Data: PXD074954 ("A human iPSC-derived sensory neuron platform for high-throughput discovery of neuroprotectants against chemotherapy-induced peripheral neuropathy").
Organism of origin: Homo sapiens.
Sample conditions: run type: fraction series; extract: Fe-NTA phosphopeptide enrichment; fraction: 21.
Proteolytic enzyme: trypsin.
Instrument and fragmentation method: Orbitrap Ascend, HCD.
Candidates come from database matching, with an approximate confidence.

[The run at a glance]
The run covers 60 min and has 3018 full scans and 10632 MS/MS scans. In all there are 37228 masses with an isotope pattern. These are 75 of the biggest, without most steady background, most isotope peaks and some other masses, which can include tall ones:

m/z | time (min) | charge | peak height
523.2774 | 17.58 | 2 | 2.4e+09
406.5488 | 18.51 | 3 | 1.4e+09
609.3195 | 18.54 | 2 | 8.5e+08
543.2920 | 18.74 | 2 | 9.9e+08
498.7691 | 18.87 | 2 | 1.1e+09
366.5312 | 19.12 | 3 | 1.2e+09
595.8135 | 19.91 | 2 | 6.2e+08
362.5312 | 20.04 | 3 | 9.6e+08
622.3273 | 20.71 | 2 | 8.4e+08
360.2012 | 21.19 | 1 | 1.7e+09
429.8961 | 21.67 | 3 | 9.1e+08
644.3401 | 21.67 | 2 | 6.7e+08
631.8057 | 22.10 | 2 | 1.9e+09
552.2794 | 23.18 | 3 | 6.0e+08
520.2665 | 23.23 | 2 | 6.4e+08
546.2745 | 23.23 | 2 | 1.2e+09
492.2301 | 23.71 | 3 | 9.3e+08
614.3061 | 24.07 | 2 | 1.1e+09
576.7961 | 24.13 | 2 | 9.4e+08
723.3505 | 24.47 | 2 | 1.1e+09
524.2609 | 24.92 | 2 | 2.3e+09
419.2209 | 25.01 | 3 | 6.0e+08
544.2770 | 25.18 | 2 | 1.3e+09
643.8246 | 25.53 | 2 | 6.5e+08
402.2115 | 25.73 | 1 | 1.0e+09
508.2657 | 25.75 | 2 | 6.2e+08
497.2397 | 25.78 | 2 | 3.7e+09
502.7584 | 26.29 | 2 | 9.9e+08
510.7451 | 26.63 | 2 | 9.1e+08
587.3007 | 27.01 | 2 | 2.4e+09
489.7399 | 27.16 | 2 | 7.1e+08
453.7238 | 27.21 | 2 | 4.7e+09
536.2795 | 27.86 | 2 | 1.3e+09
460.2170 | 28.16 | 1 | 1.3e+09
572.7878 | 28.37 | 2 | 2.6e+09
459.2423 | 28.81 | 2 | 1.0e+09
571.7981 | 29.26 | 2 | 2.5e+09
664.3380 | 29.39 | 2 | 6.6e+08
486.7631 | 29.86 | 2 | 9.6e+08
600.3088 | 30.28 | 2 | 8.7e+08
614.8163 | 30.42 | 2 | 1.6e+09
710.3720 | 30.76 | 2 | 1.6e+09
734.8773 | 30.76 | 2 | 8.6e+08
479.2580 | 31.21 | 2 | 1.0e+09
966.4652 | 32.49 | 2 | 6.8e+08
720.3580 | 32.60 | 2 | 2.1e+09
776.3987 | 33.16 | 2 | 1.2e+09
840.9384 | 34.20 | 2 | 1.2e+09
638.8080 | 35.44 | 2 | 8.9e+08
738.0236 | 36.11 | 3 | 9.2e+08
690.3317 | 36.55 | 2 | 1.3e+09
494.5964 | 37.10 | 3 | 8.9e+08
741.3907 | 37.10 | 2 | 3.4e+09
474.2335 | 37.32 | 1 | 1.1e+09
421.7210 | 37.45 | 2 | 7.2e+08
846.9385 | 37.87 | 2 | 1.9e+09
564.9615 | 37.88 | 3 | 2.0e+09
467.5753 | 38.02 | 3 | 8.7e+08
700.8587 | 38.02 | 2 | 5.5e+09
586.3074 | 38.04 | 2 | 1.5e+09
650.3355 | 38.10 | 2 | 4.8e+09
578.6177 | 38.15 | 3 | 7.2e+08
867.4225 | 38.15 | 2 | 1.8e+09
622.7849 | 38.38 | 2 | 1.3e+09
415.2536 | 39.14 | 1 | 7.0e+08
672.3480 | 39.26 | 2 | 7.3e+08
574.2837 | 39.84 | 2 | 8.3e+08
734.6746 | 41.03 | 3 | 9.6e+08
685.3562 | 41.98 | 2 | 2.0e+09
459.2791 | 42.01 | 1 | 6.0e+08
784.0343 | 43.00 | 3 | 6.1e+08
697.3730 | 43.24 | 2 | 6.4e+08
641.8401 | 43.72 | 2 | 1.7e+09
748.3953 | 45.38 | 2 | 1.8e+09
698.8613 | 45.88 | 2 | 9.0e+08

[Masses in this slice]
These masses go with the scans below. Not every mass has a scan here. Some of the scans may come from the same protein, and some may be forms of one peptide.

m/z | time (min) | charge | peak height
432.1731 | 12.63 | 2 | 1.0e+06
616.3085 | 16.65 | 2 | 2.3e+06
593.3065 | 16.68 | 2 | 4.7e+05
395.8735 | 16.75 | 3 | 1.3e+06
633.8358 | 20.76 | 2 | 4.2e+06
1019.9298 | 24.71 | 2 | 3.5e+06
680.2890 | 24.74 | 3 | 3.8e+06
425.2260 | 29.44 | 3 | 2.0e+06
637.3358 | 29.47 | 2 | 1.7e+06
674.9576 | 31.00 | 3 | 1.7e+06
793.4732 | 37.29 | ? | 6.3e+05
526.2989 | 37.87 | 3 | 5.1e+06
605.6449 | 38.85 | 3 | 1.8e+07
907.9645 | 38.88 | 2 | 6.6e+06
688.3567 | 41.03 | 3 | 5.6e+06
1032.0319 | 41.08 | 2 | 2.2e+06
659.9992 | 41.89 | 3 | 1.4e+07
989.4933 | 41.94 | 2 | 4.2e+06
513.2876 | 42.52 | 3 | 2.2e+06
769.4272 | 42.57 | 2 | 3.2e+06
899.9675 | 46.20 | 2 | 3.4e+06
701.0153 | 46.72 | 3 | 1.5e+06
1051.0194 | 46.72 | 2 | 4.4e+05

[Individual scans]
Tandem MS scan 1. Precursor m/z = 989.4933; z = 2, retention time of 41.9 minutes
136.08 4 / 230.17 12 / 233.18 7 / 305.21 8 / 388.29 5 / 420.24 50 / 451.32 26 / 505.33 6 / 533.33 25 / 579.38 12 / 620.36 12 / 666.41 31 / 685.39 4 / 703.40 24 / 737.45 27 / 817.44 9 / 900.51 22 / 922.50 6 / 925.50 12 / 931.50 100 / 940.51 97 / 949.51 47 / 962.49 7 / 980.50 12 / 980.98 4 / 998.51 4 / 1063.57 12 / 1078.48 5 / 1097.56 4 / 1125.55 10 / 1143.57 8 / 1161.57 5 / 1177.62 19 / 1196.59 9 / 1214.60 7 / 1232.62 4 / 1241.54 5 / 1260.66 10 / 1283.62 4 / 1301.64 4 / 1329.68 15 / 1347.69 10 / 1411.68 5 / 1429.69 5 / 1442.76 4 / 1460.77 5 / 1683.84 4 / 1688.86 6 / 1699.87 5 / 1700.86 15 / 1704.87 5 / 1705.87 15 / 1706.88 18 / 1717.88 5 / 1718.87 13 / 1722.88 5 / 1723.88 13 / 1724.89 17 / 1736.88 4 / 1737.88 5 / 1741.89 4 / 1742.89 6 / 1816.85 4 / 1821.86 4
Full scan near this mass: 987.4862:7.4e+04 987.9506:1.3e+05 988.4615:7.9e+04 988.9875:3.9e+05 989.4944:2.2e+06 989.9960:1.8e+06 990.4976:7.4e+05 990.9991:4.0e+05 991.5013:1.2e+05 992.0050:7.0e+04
Fragment matches: precursor-H3PO4(2+) 940.51, b1 420.24, y3 666.41, y4 737.45, y1 451.32, b2 533.33, b4-H3PO4 703.40, y5 900.51, y7 1177.62, precursor-H2O(2+) 980.50, b3 620.36, y6 1063.57, y2 579.38, y8-H3PO4 1260.66, y9-H3PO4 1347.69, b5-H3PO4 817.44, cleaved tag 305.21, b7-H3PO4 1143.57, b8-H3PO4 1214.60, a2 505.33, b6 1078.48, b7 1241.54, b10-H3PO4 1429.69, y10-H3PO4 1460.77, precursor-NH3(2+) 980.98, Imm-Y 136.08, b9-H3PO4 1301.64
ID: (+304.21)-DIST(+79.97)NYYASQK(+304.21)
Confidence: confident, 99%

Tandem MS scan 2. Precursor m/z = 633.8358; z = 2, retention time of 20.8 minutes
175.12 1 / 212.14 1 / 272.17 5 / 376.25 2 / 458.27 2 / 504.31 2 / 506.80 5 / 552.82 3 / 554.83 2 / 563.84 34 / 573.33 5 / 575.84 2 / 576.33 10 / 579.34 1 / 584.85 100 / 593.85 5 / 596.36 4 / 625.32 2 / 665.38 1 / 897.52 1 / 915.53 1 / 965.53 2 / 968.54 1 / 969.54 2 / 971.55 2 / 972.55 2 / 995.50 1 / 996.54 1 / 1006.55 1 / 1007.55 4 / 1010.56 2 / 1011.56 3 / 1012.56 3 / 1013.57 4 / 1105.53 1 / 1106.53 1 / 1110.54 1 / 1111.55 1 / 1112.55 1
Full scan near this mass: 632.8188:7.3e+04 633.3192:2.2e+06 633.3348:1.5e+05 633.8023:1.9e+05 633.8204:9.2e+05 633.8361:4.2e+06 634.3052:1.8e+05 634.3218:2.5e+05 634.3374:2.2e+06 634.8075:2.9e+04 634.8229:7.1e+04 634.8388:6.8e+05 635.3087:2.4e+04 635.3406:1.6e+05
Fragment matches: precursor-H3PO4(2+) 584.85, y2 272.17, b3-H3PO4 573.33, y5 596.36, b1 376.25, precursor-NH3(2+) 625.32, b2 504.31, b6 995.50, b6-H3PO4 897.52, y6-H3PO4 665.38, y1 175.12, y5-NH3 579.34
ID: (+304.21)-AQS(+79.97)PARPR
Confidence: confident, 99%

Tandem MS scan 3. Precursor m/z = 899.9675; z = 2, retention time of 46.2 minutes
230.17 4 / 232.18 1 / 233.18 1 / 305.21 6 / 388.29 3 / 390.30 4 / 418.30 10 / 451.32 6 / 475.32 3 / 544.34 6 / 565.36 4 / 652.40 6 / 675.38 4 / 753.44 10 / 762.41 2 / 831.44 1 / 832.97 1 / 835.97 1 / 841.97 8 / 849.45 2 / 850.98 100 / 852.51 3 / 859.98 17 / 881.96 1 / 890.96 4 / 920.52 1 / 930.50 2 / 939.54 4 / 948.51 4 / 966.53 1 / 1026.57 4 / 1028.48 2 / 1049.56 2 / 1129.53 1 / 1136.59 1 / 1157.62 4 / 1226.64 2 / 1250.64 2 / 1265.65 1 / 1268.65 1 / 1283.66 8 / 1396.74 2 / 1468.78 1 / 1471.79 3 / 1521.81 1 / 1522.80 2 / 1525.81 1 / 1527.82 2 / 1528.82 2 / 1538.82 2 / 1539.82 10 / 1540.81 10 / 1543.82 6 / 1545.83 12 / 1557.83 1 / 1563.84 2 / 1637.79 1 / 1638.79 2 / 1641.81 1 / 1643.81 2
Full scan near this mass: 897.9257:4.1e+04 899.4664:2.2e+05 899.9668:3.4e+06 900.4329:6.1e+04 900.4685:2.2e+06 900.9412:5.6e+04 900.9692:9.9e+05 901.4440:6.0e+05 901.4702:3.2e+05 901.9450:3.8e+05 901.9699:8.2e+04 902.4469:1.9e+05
Fragment matches: precursor-H3PO4(2+) 850.98, b1 418.30, y4 753.44, y10-H3PO4 1283.66, y3 652.40, y1 451.32, b3-H3PO4 544.34, cleaved tag 305.21, y8 1157.62, a1 390.30, y2 565.36, b4-H3PO4 675.38, y6 939.54, precursor-H2O(2+) 890.96, y7 1026.57, b7-H3PO4 948.51, b2 475.32, y5 852.51, b10-H3PO4 1250.64, b8-H3PO4 1049.56, b6-H3PO4 849.45, y9-H3PO4 1226.64, b5-H3PO4 762.41, b7-H2O 1028.48, b8-H2O 1129.53, b9-H3PO4 1136.59
ID: (+304.21)-IGS(+79.97)MSSVTSNK(+304.21)
Confidence: confident, 99%

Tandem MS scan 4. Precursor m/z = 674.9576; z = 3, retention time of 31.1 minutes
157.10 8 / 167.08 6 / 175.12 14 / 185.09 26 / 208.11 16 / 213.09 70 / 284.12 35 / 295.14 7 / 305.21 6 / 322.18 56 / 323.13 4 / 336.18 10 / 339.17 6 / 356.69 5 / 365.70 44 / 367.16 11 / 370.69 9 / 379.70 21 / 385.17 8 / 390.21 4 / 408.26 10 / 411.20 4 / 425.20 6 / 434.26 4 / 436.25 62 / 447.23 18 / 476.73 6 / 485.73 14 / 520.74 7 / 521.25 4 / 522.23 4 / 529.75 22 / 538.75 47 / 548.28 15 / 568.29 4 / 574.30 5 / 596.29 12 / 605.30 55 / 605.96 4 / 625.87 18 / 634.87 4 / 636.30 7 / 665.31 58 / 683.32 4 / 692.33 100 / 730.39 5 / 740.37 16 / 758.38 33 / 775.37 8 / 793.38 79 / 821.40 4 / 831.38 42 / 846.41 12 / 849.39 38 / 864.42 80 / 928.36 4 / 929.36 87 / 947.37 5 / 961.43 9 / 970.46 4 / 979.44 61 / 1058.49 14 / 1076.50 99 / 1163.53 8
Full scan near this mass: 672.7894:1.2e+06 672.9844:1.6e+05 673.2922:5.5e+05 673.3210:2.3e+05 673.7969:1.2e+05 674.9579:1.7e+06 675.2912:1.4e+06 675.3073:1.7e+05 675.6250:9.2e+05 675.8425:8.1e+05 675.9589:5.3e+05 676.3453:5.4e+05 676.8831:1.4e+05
Fragment matches: y7 692.33, y11 1076.50, b5-H2O 929.36, y9 864.42, y8 793.38, internal PD 213.09, b1 436.25, y10 979.44, b3-H3PO4 665.31, y6 605.30, y11(2+) 538.75, b5-H3PO4 849.39, internal PDA 284.12, internal PS 185.09, y11-H2O(2+) 529.75, y4 447.23, y5 548.28, y11-H2O 1058.49, y1 175.12, b2 596.29, y9-H2O 846.41, a1 408.26, y10-H2O 961.43, internal PS-CO 157.10, y12 1163.53, y8-H2O 775.37, internal PDAT 385.17, cleaved tag 305.21, internal PS-H2O 167.08, b5 947.37, y3 390.21, a2 568.29
ID: (+304.21)-MC(+57.02)S(+79.97)PSPDATSGTGSQR
Confidence: confident, 99%

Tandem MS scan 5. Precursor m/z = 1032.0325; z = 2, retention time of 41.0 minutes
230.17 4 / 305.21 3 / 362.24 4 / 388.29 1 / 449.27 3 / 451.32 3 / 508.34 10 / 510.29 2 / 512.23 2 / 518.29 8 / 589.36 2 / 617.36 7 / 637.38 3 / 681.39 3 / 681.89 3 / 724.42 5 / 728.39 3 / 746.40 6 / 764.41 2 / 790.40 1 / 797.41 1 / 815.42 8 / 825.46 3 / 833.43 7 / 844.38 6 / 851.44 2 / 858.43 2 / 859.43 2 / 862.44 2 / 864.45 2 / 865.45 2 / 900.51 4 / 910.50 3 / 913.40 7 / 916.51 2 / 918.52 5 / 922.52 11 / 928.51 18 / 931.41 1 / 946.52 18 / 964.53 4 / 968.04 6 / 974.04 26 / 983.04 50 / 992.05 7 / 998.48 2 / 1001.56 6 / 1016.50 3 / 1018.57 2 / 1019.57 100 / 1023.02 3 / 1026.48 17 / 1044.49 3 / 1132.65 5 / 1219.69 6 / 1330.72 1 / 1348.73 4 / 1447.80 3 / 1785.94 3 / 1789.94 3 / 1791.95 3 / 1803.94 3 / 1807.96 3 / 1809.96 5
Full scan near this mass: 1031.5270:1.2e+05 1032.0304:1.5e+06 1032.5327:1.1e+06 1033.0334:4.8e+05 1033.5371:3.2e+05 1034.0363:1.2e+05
Fragment matches: y7 1019.57, precursor-H3PO4(2+) 983.04, b7-H3PO4 946.52, b7-H2O 1026.48, y6 922.52, y2 508.34, b3-H3PO4 518.29, b6-H3PO4 833.43, b4-H3PO4 617.36, b6-H2O 913.40, b5 844.38, b5-H3PO4 746.40, y9 1219.69, y7-H2O 1001.56, y4 724.42, y8 1132.65, b1 362.24, y10 1348.73, b7 1044.49, y1 451.32, y3 637.38, y11 1447.80, cleaved tag 305.21, y5 825.46, a7 1016.50, b2 449.27, precursor-H2O(2+) 1023.02, y7(2+) 510.29, internal PPTSE 512.23, b6 931.41, y10-H2O 1330.72
ID: (+304.21)-GSS(+79.97)VESLPPTSEGK(+304.21)
Confidence: confident, 98%

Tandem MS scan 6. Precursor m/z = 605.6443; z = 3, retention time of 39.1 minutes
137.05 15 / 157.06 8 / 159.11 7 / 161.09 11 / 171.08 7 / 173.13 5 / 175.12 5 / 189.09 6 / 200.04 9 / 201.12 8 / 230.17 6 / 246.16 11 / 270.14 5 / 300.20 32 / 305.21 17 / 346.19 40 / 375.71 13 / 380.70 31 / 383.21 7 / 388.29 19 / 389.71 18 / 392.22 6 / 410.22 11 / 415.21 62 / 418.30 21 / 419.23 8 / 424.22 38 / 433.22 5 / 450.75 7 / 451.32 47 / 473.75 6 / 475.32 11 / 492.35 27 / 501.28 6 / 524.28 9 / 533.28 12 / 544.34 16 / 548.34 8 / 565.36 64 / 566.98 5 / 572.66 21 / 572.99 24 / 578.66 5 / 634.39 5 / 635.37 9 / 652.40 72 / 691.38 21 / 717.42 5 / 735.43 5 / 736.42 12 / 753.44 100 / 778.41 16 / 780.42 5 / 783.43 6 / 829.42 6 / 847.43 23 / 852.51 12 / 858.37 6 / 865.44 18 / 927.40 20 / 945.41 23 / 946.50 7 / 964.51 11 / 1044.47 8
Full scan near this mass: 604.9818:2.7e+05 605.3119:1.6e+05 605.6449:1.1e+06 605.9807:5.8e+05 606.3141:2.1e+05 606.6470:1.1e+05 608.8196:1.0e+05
Relative to scan 3, this peptide measures about 15.99 Da heavier. The peaks in common include scan 3's b1, b2, y1, y2, y3, y4 and y5.
Fragment matches: y4 753.44, y3 652.40, y2 565.36, y1 451.32, precursor-H3PO4(3+) 572.99, b6-H2O 945.41, b1 418.30, b4-H3PO4 691.38, b6-H3PO4 865.44, cleaved tag 305.21, b5-H3PO4 778.41, b3-H3PO4 544.34, y4-NH3 736.42, y5 852.51, internal TS-CO 161.09, b7-H3PO4 964.51, b2 475.32, y3-NH3 635.37, b7-H2O 1044.47, y2-NH3 548.34, internal VT 201.12, internal TS-H2O 171.08, internal TS 189.09, b5-H2O 858.37, y4-H2O 735.43, internal VT-CO 173.13, y3-H2O 634.39
ID: (+304.21)-IGS(+79.97)M(+15.99)SSVTSNK(+304.21)
Confidence: confident, 98%

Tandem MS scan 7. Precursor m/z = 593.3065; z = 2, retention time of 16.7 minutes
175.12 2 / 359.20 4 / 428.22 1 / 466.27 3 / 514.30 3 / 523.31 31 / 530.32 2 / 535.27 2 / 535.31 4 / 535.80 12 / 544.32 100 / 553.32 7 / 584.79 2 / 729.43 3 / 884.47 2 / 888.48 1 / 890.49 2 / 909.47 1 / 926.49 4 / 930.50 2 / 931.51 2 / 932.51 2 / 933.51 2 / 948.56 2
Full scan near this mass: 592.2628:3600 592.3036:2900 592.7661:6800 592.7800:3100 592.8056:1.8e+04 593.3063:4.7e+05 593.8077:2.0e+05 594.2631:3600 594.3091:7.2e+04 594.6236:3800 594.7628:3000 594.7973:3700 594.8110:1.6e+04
Fragment matches: precursor-H3PO4(2+) 544.32, y3 359.20, b4-H3PO4 729.43, precursor-NH3(2+) 584.79, y1 175.12, y4-H3PO4 428.22
ID: (+304.21)-AQRS(+79.97)PSR
Confidence: confident, 98%

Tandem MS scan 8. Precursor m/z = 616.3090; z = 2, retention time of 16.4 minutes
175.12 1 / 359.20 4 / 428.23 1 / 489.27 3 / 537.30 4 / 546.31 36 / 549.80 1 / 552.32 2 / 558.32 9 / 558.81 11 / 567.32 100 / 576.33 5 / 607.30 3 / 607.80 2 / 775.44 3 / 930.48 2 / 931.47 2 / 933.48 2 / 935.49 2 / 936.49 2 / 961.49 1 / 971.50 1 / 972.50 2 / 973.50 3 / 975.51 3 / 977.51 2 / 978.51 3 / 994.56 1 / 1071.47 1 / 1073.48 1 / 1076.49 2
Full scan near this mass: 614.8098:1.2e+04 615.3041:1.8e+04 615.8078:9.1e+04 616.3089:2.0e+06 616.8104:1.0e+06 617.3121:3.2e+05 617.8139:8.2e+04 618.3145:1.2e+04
Fragment matches: precursor-H3PO4(2+) 567.32, y3 359.20, b5-H3PO4 775.44, precursor-H2O(2+) 607.30, precursor-NH3(2+) 607.80, y1 175.12, y4-H3PO4 428.23
ID: (+304.21)-SASRS(+79.97)PSR
Confidence: tentative, 50%
Competing matches: (+304.21)-S(+79.97)ASRSPSR - doubtful, 5%

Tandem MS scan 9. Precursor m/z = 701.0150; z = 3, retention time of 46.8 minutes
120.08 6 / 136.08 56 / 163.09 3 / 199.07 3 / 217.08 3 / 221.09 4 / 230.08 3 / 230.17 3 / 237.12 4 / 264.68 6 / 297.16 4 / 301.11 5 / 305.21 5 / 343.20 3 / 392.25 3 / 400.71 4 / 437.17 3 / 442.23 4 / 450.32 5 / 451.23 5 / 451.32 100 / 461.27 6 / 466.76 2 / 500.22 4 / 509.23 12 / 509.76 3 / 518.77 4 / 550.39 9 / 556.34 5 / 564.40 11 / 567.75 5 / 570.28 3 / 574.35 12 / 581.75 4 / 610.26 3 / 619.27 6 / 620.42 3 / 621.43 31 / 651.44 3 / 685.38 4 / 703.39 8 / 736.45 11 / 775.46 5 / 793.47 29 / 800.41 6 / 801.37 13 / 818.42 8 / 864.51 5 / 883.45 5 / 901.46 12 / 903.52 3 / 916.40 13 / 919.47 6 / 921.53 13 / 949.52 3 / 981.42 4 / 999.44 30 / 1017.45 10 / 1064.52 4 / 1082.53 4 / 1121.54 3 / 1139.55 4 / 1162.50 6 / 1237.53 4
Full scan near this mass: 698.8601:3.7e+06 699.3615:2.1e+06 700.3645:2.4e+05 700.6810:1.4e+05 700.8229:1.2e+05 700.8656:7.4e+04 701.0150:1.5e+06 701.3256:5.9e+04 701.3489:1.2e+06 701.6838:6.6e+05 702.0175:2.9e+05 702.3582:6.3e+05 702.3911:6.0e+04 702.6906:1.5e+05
Fragment matches: y1 451.32, Imm-Y 136.08, y3 621.43, b6-H2O 999.44, y5 793.47, b4 801.37, y7 921.53, b5 916.40, b3-H3PO4 574.35, y4 736.45, y2 564.40, b6 1017.45, b5-H3PO4 818.42, b4-H3PO4 703.39, y7(2+) 461.27, b7-H2O 1162.50, b6-H3PO4 919.47, internal GAGD 301.11, y5-H2O 775.46, cleaved tag 305.21, y6 864.51, b8-H3PO4 1139.55, internal YG 221.09, b7-H3PO4 1082.53, b8 1237.53, internal DTYG 437.17, b1 392.25, y7-H2O 903.52, internal DT-H2O 199.07, internal GDG 230.08, internal DT 217.08
ID: (+304.21)-SS(+79.97)LEDTYGAGDGLK(+304.21)
Confidence: fairly confident, 95%

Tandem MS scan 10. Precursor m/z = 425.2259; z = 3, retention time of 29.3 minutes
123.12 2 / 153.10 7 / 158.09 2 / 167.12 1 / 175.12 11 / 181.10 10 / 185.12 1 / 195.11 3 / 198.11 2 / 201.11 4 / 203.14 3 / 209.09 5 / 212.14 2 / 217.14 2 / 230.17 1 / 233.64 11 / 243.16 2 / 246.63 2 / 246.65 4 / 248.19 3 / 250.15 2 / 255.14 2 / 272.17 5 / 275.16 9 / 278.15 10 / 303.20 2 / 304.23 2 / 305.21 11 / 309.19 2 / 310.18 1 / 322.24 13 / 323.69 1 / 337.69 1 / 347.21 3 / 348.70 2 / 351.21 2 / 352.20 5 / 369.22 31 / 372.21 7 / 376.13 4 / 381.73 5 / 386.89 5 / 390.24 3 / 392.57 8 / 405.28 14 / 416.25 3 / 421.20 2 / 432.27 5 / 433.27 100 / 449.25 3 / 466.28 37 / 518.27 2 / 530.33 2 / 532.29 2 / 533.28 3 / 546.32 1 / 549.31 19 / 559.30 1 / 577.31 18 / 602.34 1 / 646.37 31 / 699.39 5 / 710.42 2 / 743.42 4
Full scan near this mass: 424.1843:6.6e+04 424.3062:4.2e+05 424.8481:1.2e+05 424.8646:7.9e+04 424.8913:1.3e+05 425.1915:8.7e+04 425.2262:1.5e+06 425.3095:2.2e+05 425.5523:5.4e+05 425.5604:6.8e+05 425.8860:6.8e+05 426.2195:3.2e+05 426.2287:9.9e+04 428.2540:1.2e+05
Fragment matches: b1 433.27, y4 466.28, y6-H3PO4 646.37, y3 369.22, y5-H3PO4 549.31, a1 405.28, cleaved tag 305.21, y1 175.12, y4(2+) 233.64, y5-H3PO4(2+) 275.16, precursor-H3PO4(3+) 392.57, y7-H3PO4(2+) 372.21, y2 272.17, y3-NH3 352.20, internal PPT(+79.97) 376.13, y7-H3PO4 743.42, internal PP 195.11, y4-NH3 449.25, y3-H2O 351.21, y2-NH3 255.14, b4-H3PO4 710.42, y7(2+) 421.20, b2 530.33, y1-NH3 158.09, y6-H3PO4(2+) 323.69, y3(2+) 185.12, internal PP-CO 167.12
ID: (+304.21)-QPPT(+79.97)PPPR
Confidence: confident, 99%

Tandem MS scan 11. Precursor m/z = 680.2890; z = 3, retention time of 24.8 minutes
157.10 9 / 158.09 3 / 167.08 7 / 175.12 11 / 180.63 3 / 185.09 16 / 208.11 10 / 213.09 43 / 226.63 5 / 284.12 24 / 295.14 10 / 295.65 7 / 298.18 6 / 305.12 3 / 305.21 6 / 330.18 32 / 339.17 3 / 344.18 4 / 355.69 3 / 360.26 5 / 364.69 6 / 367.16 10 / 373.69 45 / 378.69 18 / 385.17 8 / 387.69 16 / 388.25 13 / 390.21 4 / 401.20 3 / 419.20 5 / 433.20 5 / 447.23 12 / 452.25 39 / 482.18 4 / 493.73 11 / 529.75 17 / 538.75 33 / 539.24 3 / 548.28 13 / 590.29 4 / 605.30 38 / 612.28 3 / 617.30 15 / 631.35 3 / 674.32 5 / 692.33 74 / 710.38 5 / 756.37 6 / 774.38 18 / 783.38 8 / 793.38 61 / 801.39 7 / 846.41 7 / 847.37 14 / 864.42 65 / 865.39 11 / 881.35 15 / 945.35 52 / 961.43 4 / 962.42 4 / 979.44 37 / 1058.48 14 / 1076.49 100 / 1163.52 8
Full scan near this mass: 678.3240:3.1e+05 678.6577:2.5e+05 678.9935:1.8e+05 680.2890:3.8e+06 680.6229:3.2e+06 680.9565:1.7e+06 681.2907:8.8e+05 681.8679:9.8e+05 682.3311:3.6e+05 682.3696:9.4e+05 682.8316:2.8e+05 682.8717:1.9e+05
Compared with scan 4, this peptide measures about 15.99 Da heavier. The peaks in common include scan 4's y6, y7, y8, y9, y10, y11, y11(2+) and y12. Moved by the same mass: scan 4's b1 to 452.25, b2 to 612.28.
Fragment matches: y11 1076.49, y7 692.33, y9 864.42, y8 793.38, b5-H2O 945.35, internal PD 213.09, b1 452.25, y6 605.30, y10 979.44, y11(2+) 538.75, internal PDA 284.12, y11-H2O(2+) 529.75, internal PS 185.09, y11-H2O 1058.48, y5 548.28, y4 447.23, b5-H3PO4 865.39, y1 175.12, internal PS-CO 157.10, y12 1163.52, internal PDAT 385.17, y9-H2O 846.41, internal PS-H2O 167.08, cleaved tag 305.21, y7-H2O 674.32, y10-H2O 961.43, y3 390.21, y1-NH3 158.09, b2 612.28
ID: (+304.21)-M(+15.99)C(+57.02)S(+79.97)PSPDATSGTGSQR
Confidence: confident, 98%

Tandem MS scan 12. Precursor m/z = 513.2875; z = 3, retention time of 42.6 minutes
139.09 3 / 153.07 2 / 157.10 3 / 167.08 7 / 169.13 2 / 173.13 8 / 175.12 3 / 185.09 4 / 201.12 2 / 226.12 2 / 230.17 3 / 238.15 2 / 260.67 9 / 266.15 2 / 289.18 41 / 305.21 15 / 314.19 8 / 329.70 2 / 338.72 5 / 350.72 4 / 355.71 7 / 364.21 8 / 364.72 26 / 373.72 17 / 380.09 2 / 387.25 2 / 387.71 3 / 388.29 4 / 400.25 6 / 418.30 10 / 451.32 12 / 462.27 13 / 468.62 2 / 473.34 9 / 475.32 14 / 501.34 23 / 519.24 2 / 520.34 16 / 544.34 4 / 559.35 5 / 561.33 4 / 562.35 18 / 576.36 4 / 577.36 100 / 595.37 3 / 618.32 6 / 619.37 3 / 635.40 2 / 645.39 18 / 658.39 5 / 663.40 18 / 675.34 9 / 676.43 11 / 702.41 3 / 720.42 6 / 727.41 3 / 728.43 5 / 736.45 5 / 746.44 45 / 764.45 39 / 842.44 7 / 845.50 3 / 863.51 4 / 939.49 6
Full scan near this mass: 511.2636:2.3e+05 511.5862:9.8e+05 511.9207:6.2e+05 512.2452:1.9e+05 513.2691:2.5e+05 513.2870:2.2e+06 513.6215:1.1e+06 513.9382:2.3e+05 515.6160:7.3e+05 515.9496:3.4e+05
Fragment matches: y3-H3PO4 577.36, b5-H2O 746.44, y3-H3PO4(2+) 289.18, b5 764.45, b4 663.40, b4-H2O 645.39, b3 562.35, y2-H3PO4 520.34, cleaved tag 305.21, b2 475.32, y1 451.32, y4-H3PO4 676.43, b1 418.30, y3 675.34, y2-H3PO4(2+) 260.67, internal TV-CO 173.13, y2 618.32, a5 736.45, y4-H3PO4(2+) 338.72, b3-H2O 544.34, b6 863.51, y4(2+) 387.71, internal VG 157.10, b6-H2O 845.50, a4 635.40, internal TV 201.12
ID: (+304.21)-LGSTTVGS(+79.97)K(+304.21)
Confidence: confident, 99%

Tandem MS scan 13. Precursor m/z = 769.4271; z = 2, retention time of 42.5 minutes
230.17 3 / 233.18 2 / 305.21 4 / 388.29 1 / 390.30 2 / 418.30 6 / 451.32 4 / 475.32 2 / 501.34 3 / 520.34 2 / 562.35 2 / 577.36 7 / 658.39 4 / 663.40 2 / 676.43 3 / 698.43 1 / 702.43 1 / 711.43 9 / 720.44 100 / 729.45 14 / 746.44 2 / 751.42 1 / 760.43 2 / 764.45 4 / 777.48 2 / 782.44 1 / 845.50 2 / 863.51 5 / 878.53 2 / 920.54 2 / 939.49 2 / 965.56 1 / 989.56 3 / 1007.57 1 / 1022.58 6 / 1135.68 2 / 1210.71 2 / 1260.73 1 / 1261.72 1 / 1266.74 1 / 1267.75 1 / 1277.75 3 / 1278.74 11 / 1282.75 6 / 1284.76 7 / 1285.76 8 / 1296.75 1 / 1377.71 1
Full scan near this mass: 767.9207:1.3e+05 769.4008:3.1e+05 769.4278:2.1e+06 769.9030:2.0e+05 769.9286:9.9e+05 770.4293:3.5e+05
The same neutral mass as scan 12, at another charge and at about the same time. The peaks in common include that scan's b1, b2, b3, b4, b5, b6 and y1.
Fragment matches: precursor-H3PO4(2+) 720.44, y3-H3PO4 577.36, y8-H3PO4 1022.58, b1 418.30, b6 863.51, b5 764.45, cleaved tag 305.21, y1 451.32, b8-H3PO4 989.56, y4-H3PO4 676.43, b6-H2O 845.50, b4 663.40, a1 390.30, y5-H3PO4 777.48, b3 562.35, b7 920.54, y2-H3PO4 520.34, b2 475.32, y6-H3PO4 878.53, precursor-H2O(2+) 760.43, b5-H2O 746.44, y7-H3PO4 965.56
ID: (+304.21)-LGSTTVGS(+79.97)K(+304.21)
Confidence: confident, 99%

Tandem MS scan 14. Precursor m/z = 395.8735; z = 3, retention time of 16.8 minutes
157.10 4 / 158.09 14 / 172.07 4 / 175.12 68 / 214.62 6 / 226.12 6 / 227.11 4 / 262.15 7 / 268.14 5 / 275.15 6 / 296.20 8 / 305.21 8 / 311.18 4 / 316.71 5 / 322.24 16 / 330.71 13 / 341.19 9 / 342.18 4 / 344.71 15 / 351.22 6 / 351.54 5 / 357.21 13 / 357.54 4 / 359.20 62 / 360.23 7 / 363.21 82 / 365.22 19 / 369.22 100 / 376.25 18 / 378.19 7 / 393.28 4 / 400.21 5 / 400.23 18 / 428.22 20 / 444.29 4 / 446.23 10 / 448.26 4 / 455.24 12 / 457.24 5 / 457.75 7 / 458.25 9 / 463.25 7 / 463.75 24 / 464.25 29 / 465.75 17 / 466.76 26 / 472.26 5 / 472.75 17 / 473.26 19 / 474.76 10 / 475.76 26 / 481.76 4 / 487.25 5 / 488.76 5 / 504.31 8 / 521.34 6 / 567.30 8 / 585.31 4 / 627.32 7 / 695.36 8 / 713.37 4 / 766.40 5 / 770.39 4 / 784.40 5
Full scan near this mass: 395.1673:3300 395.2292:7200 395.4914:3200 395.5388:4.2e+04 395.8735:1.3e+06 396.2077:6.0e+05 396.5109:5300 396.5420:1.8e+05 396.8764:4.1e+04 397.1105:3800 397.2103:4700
Fragment matches: precursor-H3PO4(3+) 363.21, y1 175.12, y3 359.20, y4-H3PO4 428.22, b4-H3PO4(2+) 365.22, b1 376.25, y1-NH3 158.09, b3(2+) 330.71, y3-H2O 341.19, b2 504.31, cleaved tag 305.21, y2 262.15, y4-H3PO4(2+) 214.62, y3-NH3 342.18
ID: (+304.21)-AQRS(+79.97)PSR
Confidence: confident, 99%

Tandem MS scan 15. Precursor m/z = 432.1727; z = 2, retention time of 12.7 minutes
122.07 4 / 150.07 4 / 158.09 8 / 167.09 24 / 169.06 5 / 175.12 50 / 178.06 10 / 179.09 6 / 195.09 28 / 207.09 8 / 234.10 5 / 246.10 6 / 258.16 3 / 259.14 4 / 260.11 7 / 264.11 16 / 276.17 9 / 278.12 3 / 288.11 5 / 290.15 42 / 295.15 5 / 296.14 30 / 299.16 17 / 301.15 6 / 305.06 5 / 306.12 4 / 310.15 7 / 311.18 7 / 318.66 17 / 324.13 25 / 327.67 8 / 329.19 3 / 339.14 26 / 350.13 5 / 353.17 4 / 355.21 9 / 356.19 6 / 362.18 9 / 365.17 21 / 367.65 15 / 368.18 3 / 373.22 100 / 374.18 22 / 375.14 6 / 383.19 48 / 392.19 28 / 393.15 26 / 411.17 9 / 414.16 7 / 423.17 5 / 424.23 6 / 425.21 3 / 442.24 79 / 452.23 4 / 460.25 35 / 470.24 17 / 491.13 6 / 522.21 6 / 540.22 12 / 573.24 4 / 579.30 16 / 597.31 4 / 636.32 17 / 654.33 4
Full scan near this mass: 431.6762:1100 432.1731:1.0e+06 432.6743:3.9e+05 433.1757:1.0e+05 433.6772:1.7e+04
Fragment matches: y3 373.22, y4-H3PO4 442.24, y1 175.12, precursor-H3PO4(2+) 383.19, y5-H3PO4(2+) 290.15, a3 296.14, internal GH 195.09, b4-H3PO4 393.15, y5(2+) 339.14, b3 324.13, internal GH-CO 167.09, y6-H3PO4(2+) 318.66, y6-H3PO4 636.32, y5-H3PO4 579.30, y6(2+) 367.65, y4 540.22, y2 276.17, y3-H2O 355.21, y1-NH3 158.09, b4 491.13, y4-H2O 522.21, y3-NH3 356.19, internal HS(+79.97) 305.06, precursor-H2O(2+) 423.17, b2-H2O 169.06, b3-H2O 306.12, y2-NH3 259.14, y2-H2O 258.16
ID: (+42.01)-SGHS(+79.97)PTR
Confidence: confident, 99%

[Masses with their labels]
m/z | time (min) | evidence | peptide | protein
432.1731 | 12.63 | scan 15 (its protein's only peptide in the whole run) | (+42.01)-SGHS(+79.97)PTR | DNPEP (rests on one peptide)
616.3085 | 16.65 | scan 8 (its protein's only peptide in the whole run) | (+304.21)-SASRS(+79.97)PSR (only a guess) | SRSF4, if the peptide is right (rests on one peptide)
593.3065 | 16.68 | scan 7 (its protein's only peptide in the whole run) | (+304.21)-AQRS(+79.97)PSR | NFATC2IP (rests on one peptide)
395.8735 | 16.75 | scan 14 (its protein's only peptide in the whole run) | (+304.21)-AQRS(+79.97)PSR | NFATC2IP (rests on one peptide)
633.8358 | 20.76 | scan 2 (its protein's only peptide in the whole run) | (+304.21)-AQS(+79.97)PARPR | MTCL3 (rests on one peptide)
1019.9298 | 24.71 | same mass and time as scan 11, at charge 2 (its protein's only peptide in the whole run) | (+304.21)-M(+15.99)C(+57.02)S(+79.97)PSPDATSGTGSQR | CEP78 (rests on one peptide)
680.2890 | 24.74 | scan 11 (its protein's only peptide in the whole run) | (+304.21)-M(+15.99)C(+57.02)S(+79.97)PSPDATSGTGSQR | CEP78 (rests on one peptide)
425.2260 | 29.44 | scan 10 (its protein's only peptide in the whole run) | (+304.21)-QPPT(+79.97)PPPR | ARHGEF17 (rests on one peptide)
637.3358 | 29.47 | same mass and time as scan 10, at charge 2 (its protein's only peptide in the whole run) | (+304.21)-QPPT(+79.97)PPPR | ARHGEF17 (rests on one peptide)
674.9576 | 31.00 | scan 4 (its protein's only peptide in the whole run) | (+304.21)-MC(+57.02)S(+79.97)PSPDATSGTGSQR | CEP78 (rests on one peptide)
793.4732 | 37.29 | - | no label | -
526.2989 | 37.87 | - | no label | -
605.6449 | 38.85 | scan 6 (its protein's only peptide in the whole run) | (+304.21)-IGS(+79.97)M(+15.99)SSVTSNK(+304.21) | ITPRID2 (rests on one peptide)
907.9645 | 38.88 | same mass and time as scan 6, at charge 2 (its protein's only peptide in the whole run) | (+304.21)-IGS(+79.97)M(+15.99)SSVTSNK(+304.21) | ITPRID2 (rests on one peptide)
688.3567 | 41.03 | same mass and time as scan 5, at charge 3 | (+304.21)-GSS(+79.97)VESLPPTSEGK(+304.21) | MAP3K7
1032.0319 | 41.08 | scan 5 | (+304.21)-GSS(+79.97)VESLPPTSEGK(+304.21) | MAP3K7
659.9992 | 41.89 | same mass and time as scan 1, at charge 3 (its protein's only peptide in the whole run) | (+304.21)-DIST(+79.97)NYYASQK(+304.21) | HSP90B1 (rests on one peptide)
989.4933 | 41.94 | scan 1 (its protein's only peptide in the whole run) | (+304.21)-DIST(+79.97)NYYASQK(+304.21) | HSP90B1 (rests on one peptide)
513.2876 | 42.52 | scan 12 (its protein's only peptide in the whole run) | (+304.21)-LGSTTVGS(+79.97)K(+304.21) | MARK1 (rests on one peptide)
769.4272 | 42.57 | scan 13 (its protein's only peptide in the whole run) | (+304.21)-LGSTTVGS(+79.97)K(+304.21) | MARK1 (rests on one peptide)
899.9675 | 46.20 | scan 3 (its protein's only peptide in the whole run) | (+304.21)-IGS(+79.97)MSSVTSNK(+304.21) | ITPRID2 (rests on one peptide)
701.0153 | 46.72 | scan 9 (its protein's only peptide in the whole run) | (+304.21)-SS(+79.97)LEDTYGAGDGLK(+304.21) | IQSEC2 (rests on one peptide)
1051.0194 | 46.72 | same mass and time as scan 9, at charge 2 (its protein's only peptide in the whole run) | (+304.21)-SS(+79.97)LEDTYGAGDGLK(+304.21) | IQSEC2 (rests on one peptide)